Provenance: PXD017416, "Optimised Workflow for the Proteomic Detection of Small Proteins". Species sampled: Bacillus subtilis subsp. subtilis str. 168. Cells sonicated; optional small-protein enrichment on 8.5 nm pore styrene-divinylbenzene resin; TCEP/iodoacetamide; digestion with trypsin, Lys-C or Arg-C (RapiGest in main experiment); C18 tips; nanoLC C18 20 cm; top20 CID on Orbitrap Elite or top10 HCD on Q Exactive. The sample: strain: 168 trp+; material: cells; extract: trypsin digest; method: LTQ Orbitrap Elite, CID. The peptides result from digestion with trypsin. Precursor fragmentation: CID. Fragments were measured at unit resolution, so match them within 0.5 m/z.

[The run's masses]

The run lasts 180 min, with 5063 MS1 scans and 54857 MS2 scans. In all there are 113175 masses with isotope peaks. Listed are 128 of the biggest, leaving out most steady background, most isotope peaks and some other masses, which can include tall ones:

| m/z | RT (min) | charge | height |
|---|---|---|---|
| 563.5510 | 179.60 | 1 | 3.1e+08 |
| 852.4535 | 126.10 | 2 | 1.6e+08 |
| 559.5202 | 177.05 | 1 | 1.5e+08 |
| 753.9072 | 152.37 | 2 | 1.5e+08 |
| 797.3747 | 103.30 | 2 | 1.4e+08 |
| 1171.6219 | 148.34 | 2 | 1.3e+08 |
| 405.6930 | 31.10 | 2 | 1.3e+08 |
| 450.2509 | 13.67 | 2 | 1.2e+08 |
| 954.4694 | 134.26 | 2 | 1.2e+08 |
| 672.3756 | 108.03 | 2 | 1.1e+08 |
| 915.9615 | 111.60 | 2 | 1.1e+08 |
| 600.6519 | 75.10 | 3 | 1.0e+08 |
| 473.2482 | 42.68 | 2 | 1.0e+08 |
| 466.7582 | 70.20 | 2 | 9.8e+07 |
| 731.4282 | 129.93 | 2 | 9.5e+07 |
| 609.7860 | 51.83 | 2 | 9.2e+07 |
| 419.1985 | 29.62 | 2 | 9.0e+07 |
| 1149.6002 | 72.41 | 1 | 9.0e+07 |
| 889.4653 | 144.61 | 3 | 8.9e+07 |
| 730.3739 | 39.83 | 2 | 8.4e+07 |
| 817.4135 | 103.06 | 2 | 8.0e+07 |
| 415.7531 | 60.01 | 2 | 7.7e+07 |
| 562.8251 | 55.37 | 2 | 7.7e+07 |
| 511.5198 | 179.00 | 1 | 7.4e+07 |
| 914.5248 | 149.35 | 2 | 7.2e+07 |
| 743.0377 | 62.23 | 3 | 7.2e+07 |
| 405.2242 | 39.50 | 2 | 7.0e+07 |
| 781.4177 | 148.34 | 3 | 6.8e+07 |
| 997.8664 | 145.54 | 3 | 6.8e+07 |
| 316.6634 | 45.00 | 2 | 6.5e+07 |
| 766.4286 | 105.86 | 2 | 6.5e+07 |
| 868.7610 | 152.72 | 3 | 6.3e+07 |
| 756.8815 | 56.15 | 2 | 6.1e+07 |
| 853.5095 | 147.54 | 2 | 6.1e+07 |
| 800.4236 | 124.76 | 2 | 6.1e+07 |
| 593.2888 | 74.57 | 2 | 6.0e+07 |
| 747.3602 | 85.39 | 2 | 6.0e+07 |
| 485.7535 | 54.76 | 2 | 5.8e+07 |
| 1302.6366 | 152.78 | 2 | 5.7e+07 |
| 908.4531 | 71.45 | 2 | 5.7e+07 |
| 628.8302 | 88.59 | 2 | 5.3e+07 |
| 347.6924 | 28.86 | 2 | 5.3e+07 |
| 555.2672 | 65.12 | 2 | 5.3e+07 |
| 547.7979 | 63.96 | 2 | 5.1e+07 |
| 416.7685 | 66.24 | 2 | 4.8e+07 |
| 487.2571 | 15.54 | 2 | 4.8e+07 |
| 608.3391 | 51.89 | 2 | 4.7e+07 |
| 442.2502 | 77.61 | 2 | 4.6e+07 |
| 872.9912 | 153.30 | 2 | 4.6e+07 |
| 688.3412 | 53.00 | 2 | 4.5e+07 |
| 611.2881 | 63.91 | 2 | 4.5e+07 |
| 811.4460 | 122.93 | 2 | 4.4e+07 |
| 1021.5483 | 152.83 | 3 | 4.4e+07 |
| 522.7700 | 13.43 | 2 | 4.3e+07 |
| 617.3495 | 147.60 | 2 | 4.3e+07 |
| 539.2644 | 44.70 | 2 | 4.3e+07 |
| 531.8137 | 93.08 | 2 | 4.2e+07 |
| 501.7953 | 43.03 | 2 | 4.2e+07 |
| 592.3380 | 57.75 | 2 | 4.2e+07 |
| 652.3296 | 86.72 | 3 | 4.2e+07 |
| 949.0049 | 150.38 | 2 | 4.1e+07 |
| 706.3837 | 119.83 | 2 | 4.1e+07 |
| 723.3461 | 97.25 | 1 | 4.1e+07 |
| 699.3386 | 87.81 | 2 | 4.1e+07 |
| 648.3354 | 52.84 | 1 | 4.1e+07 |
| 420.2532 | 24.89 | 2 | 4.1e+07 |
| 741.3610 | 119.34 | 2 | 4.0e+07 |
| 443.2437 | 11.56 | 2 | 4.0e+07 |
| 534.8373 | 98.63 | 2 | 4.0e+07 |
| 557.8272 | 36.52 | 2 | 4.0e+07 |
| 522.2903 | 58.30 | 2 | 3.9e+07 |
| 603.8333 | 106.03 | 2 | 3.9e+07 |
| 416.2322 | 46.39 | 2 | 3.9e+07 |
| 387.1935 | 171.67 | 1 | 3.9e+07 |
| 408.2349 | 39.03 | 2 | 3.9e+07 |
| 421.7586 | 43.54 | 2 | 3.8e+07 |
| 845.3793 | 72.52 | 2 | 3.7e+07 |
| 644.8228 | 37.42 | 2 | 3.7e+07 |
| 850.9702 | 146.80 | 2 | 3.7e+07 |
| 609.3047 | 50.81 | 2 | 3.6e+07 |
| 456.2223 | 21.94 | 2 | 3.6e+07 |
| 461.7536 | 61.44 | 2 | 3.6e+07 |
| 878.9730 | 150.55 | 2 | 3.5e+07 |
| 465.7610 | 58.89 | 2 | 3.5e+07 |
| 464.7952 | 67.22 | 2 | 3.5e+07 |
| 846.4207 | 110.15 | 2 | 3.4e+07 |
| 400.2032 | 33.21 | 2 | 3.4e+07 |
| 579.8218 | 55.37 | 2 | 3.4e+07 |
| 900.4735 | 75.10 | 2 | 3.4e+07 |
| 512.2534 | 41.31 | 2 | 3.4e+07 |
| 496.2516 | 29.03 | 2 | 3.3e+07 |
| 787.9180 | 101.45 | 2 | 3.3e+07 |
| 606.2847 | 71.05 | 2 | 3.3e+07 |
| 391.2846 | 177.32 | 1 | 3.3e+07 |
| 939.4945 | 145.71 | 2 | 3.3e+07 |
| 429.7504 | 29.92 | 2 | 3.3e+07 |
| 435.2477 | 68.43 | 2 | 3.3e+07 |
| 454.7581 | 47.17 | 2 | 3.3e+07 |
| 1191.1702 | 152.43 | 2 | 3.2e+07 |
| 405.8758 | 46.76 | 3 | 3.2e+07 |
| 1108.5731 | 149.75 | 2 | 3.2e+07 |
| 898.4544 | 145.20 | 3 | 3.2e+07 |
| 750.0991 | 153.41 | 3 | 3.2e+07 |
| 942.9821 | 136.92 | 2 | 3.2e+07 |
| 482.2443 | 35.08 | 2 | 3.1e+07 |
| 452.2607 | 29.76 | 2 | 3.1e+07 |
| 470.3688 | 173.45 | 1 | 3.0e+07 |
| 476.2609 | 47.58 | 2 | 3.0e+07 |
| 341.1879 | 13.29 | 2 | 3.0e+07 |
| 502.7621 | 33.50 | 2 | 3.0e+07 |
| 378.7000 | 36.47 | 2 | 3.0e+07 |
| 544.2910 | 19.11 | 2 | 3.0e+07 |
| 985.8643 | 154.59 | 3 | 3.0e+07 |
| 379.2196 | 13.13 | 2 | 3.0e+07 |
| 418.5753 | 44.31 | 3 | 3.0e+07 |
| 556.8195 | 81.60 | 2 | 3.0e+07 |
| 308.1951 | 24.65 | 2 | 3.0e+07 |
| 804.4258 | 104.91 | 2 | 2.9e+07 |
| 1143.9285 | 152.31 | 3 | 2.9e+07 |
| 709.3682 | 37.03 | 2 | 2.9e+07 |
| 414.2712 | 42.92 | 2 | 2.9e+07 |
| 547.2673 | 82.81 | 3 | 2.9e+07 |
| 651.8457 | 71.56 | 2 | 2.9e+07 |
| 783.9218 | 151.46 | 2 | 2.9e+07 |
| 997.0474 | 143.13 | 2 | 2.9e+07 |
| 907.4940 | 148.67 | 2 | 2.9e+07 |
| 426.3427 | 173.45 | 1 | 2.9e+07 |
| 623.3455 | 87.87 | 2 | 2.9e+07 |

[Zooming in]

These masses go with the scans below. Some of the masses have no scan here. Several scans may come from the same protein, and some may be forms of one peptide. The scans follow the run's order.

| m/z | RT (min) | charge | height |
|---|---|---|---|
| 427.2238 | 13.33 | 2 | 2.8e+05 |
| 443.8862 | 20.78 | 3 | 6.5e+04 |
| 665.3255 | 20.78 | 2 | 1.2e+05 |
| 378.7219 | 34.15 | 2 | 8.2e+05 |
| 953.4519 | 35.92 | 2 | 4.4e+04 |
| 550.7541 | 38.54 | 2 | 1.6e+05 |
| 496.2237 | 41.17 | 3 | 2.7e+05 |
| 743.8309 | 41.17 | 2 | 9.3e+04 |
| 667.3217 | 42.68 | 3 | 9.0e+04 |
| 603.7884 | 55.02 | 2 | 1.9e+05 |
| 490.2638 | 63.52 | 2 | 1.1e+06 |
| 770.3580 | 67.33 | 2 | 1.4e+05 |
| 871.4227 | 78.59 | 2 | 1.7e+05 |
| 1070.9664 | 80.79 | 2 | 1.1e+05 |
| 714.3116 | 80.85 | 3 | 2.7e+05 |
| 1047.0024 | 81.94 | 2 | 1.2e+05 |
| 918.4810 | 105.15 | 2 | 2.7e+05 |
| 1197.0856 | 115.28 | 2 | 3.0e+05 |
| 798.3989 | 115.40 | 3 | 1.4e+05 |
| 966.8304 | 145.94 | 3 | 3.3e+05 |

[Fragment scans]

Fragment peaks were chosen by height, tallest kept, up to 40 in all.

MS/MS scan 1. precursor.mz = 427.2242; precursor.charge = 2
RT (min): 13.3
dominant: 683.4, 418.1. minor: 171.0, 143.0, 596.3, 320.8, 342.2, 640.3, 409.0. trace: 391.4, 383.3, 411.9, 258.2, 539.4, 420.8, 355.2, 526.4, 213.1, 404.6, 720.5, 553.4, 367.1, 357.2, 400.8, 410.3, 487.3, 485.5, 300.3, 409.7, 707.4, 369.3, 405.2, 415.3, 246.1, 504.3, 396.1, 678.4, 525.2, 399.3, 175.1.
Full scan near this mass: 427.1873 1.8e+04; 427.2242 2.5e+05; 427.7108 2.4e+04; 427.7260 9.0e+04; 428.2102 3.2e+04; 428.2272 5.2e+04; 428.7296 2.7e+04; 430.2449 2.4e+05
Potential peptides: {"AVSGATGYK": 0.99}
Protein: tRNA nuclease WapA (wapA, Q07833)
Annotation:
539.4,y5
596.3,y6
683.4,y7
342.2,y7++
171.0,b2
258.2,b3
526.4,b7-H2O
143.0,a2
418.1,p-H2O++

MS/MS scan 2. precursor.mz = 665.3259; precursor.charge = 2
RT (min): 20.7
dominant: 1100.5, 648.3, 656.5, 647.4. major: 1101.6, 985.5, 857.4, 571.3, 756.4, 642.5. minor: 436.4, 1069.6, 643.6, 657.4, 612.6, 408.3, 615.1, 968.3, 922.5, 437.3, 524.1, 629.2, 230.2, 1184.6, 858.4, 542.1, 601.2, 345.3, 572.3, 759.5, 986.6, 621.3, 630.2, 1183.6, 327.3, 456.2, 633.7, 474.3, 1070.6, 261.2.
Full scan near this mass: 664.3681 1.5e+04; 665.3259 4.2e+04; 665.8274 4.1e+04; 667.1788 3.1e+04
Potential peptides: {"TKDQTNAYFNK": 0.99}
Protein: tRNA nuclease WapA (wapA, Q07833)
Annotation:
261.2,y2
408.3,y3
571.3,y4
642.5,y5
756.4,y6
857.4,y7
985.5,y8
1100.5,y9
615.1,y10++
230.2,b2
345.3,b3
922.5,b8
1069.6,b9
1183.6,b10
327.3,b3-H2O
456.2,b4-NH3
656.5,p-H2O++
572.3,y4 isotope
858.4,y7 isotope
986.6,y8 isotope
1070.6,b9 isotope
1101.6,y9 isotope

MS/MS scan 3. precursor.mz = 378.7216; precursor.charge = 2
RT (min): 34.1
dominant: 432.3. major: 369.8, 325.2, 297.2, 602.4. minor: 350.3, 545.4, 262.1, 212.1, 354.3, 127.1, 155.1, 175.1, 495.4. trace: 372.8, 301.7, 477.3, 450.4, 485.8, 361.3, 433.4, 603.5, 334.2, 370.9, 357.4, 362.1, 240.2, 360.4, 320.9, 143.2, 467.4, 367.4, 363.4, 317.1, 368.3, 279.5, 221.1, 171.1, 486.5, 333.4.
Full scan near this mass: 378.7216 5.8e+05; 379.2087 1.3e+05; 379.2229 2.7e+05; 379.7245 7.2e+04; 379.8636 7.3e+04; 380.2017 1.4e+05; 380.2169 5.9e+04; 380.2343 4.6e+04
Potential peptides: {"GPGLGLSR": 0.99}
Protein: tRNA nuclease WapA (wapA, Q07833)
Annotation:
175.1,y1
262.1,y2
432.3,y4
545.4,y5
602.4,y6
301.7,y6++
350.3,y7++
155.1,b2
212.1,b3
325.2,b4
495.4,b6
477.3,b6-H2O
127.1,a2
354.3,a5
369.8,p-H2O++
433.4,y4 isotope
603.5,y6 isotope

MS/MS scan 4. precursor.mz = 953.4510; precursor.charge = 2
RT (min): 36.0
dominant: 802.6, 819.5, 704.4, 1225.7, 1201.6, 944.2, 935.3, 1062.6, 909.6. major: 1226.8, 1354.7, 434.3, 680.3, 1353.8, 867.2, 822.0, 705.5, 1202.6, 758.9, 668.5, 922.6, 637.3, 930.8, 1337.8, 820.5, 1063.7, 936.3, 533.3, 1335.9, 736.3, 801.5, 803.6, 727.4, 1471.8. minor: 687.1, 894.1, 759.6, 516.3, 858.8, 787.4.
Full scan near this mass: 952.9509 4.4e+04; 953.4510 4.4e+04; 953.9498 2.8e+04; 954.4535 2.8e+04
Potential peptides: {"ATESYQYDKDGNVTSVK isolated at M+1": 0.99}
Protein: tRNA nuclease WapA (wapA, Q07833)
Annotation:
434.3,y4
533.3,y5
704.4,y7
819.5,y8
1062.6,y10
1225.7,y11
1353.8,y12
758.9,y13++
802.6,y14++
867.2,y15++
680.3,b6
1201.6,b10
687.1,b12++
516.3,y5-NH3
801.5,y8-H2O
668.5,y12-H2O++
944.2,p-H2O++
705.5,y7 isotope
820.5,y8 isotope
1063.7,y10 isotope
1202.6,b10 isotope
1226.8,y11 isotope

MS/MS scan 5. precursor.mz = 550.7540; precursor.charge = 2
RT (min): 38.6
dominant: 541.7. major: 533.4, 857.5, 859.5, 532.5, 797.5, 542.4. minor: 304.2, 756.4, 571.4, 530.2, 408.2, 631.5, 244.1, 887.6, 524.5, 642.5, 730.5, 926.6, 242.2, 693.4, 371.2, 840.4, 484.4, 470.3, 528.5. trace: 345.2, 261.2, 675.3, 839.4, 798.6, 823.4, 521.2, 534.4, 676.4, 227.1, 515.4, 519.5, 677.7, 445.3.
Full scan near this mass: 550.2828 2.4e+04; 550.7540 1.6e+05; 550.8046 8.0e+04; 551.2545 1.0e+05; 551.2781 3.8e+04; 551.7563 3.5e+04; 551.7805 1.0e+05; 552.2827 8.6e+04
Compared with scan 2, this peptide measures about 229.14 Da lighter. Recurring here: scan 2's y2, y3, y4, y5, y6 and y7. Shifted by that mass: that scan's b8 to 693.4 (b6 here).
Potential peptides: {"DQTNAYFNK": 0.99}
Protein: tRNA nuclease WapA (wapA, Q07833)
Annotation:
261.2,y2
408.2,y3
571.4,y4
642.5,y5
756.4,y6
857.5,y7
244.1,b2
345.2,b3
530.2,b5
693.4,b6
227.1,b2-NH3
675.3,b6-H2O
823.4,b7-NH3
541.7,p-H2O++

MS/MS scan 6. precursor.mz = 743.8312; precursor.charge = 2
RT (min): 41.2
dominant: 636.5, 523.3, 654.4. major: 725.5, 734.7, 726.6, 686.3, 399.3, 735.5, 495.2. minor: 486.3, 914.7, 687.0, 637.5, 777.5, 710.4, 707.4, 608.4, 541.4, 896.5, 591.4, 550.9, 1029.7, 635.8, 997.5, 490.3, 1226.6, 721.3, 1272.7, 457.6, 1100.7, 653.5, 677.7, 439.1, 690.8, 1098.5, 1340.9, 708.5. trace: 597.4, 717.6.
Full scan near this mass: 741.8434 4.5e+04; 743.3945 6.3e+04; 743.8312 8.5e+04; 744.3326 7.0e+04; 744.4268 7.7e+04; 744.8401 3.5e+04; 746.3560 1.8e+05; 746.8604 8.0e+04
Potential peptides: {"DVGDADHWTTQNK": 0.99}
Protein: tRNA nuclease WapA (wapA, Q07833)
Annotation:
490.3,y4
591.4,y5
777.5,y6
914.7,y7
1029.7,y8
1100.7,y9
550.9,y9++
608.4,y10++
1272.7,y11
686.3,y12++
710.4,b7
896.5,b8
997.5,b9
1098.5,b10
1226.6,b11
734.7,p-H2O++

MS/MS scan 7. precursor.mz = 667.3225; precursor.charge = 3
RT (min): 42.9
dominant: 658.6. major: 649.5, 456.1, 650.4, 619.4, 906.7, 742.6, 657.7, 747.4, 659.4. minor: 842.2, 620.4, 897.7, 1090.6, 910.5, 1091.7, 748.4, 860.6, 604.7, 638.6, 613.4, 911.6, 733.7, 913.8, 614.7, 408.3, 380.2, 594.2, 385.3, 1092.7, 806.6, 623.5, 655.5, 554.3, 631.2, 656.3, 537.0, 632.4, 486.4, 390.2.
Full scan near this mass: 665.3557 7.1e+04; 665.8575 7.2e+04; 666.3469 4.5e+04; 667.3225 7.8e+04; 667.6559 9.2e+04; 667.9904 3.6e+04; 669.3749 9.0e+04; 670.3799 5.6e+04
Potential peptides: {"STEAKPVFTEYQYSGHR": 0.99}
Protein: tRNA nuclease WapA (wapA, Q07833)
Annotation:
619.4,y5
747.4,y6
910.5,y7
742.6,y12++
806.6,y13++
842.2,y14++
906.7,y15++
860.6,b8
1090.6,b10
897.7,y15-H2O++
620.4,y5 isotope
748.4,y6 isotope
911.6,y7 isotope

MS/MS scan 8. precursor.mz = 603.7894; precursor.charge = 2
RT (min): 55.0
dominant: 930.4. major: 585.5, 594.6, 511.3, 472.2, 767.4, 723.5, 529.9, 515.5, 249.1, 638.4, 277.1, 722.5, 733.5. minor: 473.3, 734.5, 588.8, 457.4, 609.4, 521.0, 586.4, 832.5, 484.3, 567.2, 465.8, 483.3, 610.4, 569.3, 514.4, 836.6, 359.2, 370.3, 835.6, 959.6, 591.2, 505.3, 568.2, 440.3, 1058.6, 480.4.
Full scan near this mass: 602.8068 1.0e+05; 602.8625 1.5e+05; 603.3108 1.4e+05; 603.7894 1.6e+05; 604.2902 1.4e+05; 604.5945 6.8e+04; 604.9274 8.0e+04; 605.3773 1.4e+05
Potential peptides: {"LYYEGDGVYK": 0.90}
Protein: tRNA nuclease WapA (wapA, Q07833)
Annotation:
638.4,y6
767.4,y7
930.4,y8
465.8,y8++
277.1,b2
440.3,b3
569.3,b4
249.1,a2
594.6,p-H2O++

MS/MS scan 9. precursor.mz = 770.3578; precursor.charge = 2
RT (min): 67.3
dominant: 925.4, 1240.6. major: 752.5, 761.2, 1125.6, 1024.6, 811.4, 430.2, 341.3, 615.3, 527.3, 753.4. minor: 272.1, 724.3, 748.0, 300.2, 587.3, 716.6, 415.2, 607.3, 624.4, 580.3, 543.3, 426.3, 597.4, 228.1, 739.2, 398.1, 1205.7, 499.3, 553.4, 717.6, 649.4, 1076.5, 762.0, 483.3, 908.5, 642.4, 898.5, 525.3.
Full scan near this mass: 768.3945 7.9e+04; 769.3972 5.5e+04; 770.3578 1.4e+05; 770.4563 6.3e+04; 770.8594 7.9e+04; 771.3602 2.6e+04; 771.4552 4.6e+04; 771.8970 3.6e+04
Potential peptides: {"WLDTVNSNYDNAK": 0.99}
Protein: tRNA nuclease WapA (wapA, Q07833)
Annotation:
724.3,y6
811.4,y7
925.4,y8
1024.6,y9
1125.6,y10
1240.6,y11
300.2,b2
415.2,b3
615.3,b5
430.2,y4-NH3
908.5,y8-NH3
499.3,b4-NH3
597.4,b5-H2O
1076.5,b9-NH3
272.1,a2
587.3,a5
761.2,p-H2O++

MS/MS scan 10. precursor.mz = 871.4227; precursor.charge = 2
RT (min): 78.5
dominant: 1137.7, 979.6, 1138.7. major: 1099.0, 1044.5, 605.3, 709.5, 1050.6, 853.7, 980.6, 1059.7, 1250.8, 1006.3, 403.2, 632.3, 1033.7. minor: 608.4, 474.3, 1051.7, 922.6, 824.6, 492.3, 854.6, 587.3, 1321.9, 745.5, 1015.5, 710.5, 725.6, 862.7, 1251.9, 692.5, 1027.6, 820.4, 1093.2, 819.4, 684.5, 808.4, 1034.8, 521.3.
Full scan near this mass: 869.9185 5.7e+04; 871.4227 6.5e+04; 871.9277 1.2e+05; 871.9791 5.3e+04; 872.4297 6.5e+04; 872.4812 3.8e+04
Potential peptides: {"EYQAISAGNVTSWSTK": 0.99}
Protein: tRNA nuclease WapA (wapA, Q07833)
Annotation:
521.3,y4
608.4,y5
709.5,y6
808.4,y7
922.6,y8
979.6,y9
1050.6,y10
1137.7,y11
1250.8,y12
1321.9,y13
725.6,y14++
492.3,b4
605.3,b5
820.4,b8
1033.7,b10
403.2,b3-H2O
474.3,b4-H2O
587.3,b5-H2O
745.5,b7-H2O
1015.5,b10-H2O
862.7,p-H2O++
710.5,y6 isotope
980.6,y9 isotope
1034.8,b10 isotope
1051.7,y10 isotope
1138.7,y11 isotope
1251.9,y12 isotope

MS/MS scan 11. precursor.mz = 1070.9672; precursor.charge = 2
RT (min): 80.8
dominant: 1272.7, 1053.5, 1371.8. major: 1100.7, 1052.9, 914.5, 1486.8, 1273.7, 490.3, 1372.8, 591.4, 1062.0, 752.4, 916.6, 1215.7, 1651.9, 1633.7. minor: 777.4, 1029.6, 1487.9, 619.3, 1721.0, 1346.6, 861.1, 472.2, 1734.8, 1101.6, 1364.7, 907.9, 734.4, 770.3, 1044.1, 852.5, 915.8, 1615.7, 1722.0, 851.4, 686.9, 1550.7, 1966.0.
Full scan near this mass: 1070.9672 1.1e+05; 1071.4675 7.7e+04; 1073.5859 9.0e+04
Against scan 6, the neutral mass is about 654.27 Da heavier. Recurring here: that scan's y5, y6, y7, y8, y9 and y11. Shifted by that mass: that scan's b7 to 1364.7 (b12 here), b8 to 1550.7 (b13 here), b9 to 1651.9 (b14 here).
Potential peptides: {"EYQSFDVGDADHWTTQNK": 0.99}
Protein: tRNA nuclease WapA (wapA, Q07833)
Annotation:
591.4,y5
777.4,y6
914.5,y7
1029.6,y8
1100.7,y9
1215.7,y10
1272.7,y11
1371.8,y12
1486.8,y13
1721.0,y15
861.1,y15++
770.3,b6
1364.7,b12
1550.7,b13
1651.9,b14
752.4,b6-H2O
851.4,b7-H2O
852.5,b7-NH3
1346.6,b12-H2O
1734.8,b15-H2O
490.3,b4-H2O or y4
1633.7,b14-H2O or y14
1062.0,p-H2O++
1101.6,y9 isotope
1273.7,y11 isotope
1372.8,y12 isotope
1487.9,y13 isotope
1722.0,y15 isotope

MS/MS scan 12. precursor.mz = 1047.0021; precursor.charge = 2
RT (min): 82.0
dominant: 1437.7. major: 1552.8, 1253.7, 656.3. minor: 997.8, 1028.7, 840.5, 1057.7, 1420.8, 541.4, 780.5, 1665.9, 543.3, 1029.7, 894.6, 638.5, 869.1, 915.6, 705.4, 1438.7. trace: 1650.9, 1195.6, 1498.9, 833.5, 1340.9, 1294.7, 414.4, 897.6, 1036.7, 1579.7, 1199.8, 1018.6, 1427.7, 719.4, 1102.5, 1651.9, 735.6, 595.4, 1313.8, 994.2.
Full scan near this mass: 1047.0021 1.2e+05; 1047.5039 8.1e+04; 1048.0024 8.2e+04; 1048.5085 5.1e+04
Potential peptides: {"GGELALDPSPVYNNANGNYK": 0.99}
Protein: tRNA nuclease WapA (wapA, Q07833)
Annotation:
595.4,y5
780.5,y7
894.6,y8
1057.7,y9
1253.7,y11
1340.9,y12
1437.7,y13
1552.8,y14
1665.9,y15
833.5,y15++
869.1,y16++
541.4,b6
656.3,b7
840.5,b9
1036.7,b11
1199.8,b12
1313.8,b13
1427.7,b14
1498.9,b15
1420.8,y13-NH3
638.5,b7-H2O
735.6,b8-H2O
1438.7,y13 isotope

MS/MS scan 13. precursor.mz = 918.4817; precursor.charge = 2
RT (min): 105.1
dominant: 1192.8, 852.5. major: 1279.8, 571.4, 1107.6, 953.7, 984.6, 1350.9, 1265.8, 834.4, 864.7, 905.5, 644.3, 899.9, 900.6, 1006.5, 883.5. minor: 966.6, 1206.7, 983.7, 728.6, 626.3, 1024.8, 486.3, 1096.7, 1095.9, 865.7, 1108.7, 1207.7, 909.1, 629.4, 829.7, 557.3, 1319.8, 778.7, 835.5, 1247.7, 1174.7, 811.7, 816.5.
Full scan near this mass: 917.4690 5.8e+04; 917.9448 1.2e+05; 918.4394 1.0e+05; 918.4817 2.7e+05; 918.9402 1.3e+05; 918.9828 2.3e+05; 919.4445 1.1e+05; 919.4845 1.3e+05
Potential peptides: {"DGEAIASPAATPALPDIAR": 0.90}
Protein: tRNA nuclease WapA (wapA, Q07833)
Annotation:
571.4,y5
852.5,y8
953.7,y9
1024.8,y10
1192.8,y12
1279.8,y13
1350.9,y14
486.3,b5
557.3,b6
644.3,b7
883.5,b10
984.6,b11
1265.8,b14
1174.7,y12-H2O
626.3,b7-H2O
966.6,b11-H2O
1247.7,b14-H2O

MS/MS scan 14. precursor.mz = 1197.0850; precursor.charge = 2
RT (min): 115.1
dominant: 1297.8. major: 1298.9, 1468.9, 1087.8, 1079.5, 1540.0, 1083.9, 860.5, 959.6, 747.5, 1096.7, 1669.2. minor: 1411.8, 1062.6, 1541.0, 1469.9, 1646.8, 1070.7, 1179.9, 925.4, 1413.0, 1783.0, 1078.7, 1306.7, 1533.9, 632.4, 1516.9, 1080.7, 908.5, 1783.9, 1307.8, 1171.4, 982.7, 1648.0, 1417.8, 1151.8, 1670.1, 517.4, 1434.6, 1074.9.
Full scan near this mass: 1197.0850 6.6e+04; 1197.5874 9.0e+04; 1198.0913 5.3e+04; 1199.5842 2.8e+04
Potential peptides: {"VQYGYNEAGNPIQVIDDAEGLK": 0.99}
Protein: tRNA nuclease WapA (wapA, Q07833)
Annotation:
517.4,y5
632.4,y6
747.5,y7
860.5,y8
959.6,y9
1087.8,y10
1297.8,y12
1411.8,y13
1468.9,y14
1540.0,y15
1783.0,y17
1083.9,y20++
925.4,b8
1096.7,b10
1306.7,b12
1434.6,b13
1533.9,b14
1646.8,b15
1070.7,y10-NH3
1074.9,y20-H2O++
908.5,b8-NH3
1078.7,b10-H2O
1079.5,b10-NH3
1417.8,b13-NH3
1516.9,b14-NH3
1080.7,b10-NH3 isotope
1298.9,y12 isotope
1307.8,b12 isotope
1413.0,y13 isotope
1469.9,y14 isotope
1541.0,y15 isotope
1648.0,b15 isotope
1783.9,y17 isotope

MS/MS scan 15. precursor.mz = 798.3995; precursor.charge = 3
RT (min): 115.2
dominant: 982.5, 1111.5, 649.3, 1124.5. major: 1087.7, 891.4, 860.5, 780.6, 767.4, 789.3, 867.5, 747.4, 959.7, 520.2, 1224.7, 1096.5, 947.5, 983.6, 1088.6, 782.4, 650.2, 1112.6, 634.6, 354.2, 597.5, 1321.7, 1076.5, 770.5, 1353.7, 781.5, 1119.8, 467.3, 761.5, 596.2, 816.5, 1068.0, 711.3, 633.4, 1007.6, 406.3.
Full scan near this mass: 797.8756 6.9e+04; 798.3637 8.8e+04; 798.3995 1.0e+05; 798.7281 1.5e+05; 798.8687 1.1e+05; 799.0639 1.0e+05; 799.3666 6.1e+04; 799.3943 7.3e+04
The same neutral mass as scan 14, at another charge and at about the same time. Shared peaks include scan 14's b10, y7, y8, y9 and y10.
Potential peptides: {"VQYGYNEAGNPIQVIDDAEGLK": 0.90}
Protein: tRNA nuclease WapA (wapA, Q07833)
Annotation:
747.4,y7
860.5,y8
959.7,y9
1087.7,y10
649.3,y12++
770.5,y15++
982.5,b9
1096.5,b10
597.5,b11++
767.4,b14++
1068.0,b20++
1124.5,b21++
761.5,y15-H2O++
983.6,b9 isotope
1088.6,y10 isotope

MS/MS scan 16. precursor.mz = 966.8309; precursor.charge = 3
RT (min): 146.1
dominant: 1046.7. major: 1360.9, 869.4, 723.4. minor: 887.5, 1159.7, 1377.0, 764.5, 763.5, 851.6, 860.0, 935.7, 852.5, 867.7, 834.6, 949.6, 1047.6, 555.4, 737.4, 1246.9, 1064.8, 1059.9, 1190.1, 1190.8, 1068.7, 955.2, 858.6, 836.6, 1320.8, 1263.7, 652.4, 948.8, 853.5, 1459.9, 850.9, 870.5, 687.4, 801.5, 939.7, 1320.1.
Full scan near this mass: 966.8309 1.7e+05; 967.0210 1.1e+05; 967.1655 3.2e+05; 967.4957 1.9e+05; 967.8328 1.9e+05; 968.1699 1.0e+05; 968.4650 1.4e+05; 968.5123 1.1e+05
Potential peptides: {"KADGTYQPPTGVYLELTETADQFILK": 0.90}
Protein: tRNA nuclease WapA (wapA, Q07833)
Annotation:
763.5,y6
834.6,y7
935.7,y8
1064.8,y9
764.5,b7
867.7,b16++
1263.7,b23++
1046.7,y9-H2O
858.6,b16-H2O++
1377.0,b25++ or y25-H2O++
1047.6,y9-H2O isotope

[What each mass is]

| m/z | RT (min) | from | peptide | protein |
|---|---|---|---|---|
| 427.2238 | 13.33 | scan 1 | AVSGATGYK | wapA |
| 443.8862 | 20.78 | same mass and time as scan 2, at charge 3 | TKDQTNAYFNK | wapA |
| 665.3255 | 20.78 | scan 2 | TKDQTNAYFNK | wapA |
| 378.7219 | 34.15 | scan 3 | GPGLGLSR | wapA |
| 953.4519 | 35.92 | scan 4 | ATESYQYDKDGNVTSVK isolated at M+1 | wapA |
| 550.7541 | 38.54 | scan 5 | DQTNAYFNK | wapA |
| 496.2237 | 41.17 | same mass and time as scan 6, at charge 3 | DVGDADHWTTQNK | wapA |
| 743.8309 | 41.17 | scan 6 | DVGDADHWTTQNK | wapA |
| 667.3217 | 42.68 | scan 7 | STEAKPVFTEYQYSGHR | wapA |
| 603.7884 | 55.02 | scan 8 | LYYEGDGVYK | wapA |
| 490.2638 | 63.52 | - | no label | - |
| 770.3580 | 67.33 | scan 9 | WLDTVNSNYDNAK | wapA |
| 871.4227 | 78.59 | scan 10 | EYQAISAGNVTSWSTK | wapA |
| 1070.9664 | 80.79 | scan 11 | EYQSFDVGDADHWTTQNK | wapA |
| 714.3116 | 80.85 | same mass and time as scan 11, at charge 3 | EYQSFDVGDADHWTTQNK | wapA |
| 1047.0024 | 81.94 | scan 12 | GGELALDPSPVYNNANGNYK | wapA |
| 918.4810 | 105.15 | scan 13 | DGEAIASPAATPALPDIAR | wapA |
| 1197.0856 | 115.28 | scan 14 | VQYGYNEAGNPIQVIDDAEGLK | wapA |
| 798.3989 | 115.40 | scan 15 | VQYGYNEAGNPIQVIDDAEGLK | wapA |
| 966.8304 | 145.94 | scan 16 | KADGTYQPPTGVYLELTETADQFILK | wapA |

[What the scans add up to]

- Scans 1, 2, 3, 4, 5, 6, 7, 8, 9, 10, 11, 12, 13, 14, 15 and 16: 15 peptides of tRNA nuclease WapA (wapA, Q07833). These scans cover residues 84-93, 399-411, 529-544, 645-653, 734-752, 794-811, 833-852, 923-930, 976-1012, 1108-1124, 1157-1178 and 1204-1220 of its 2334 residues.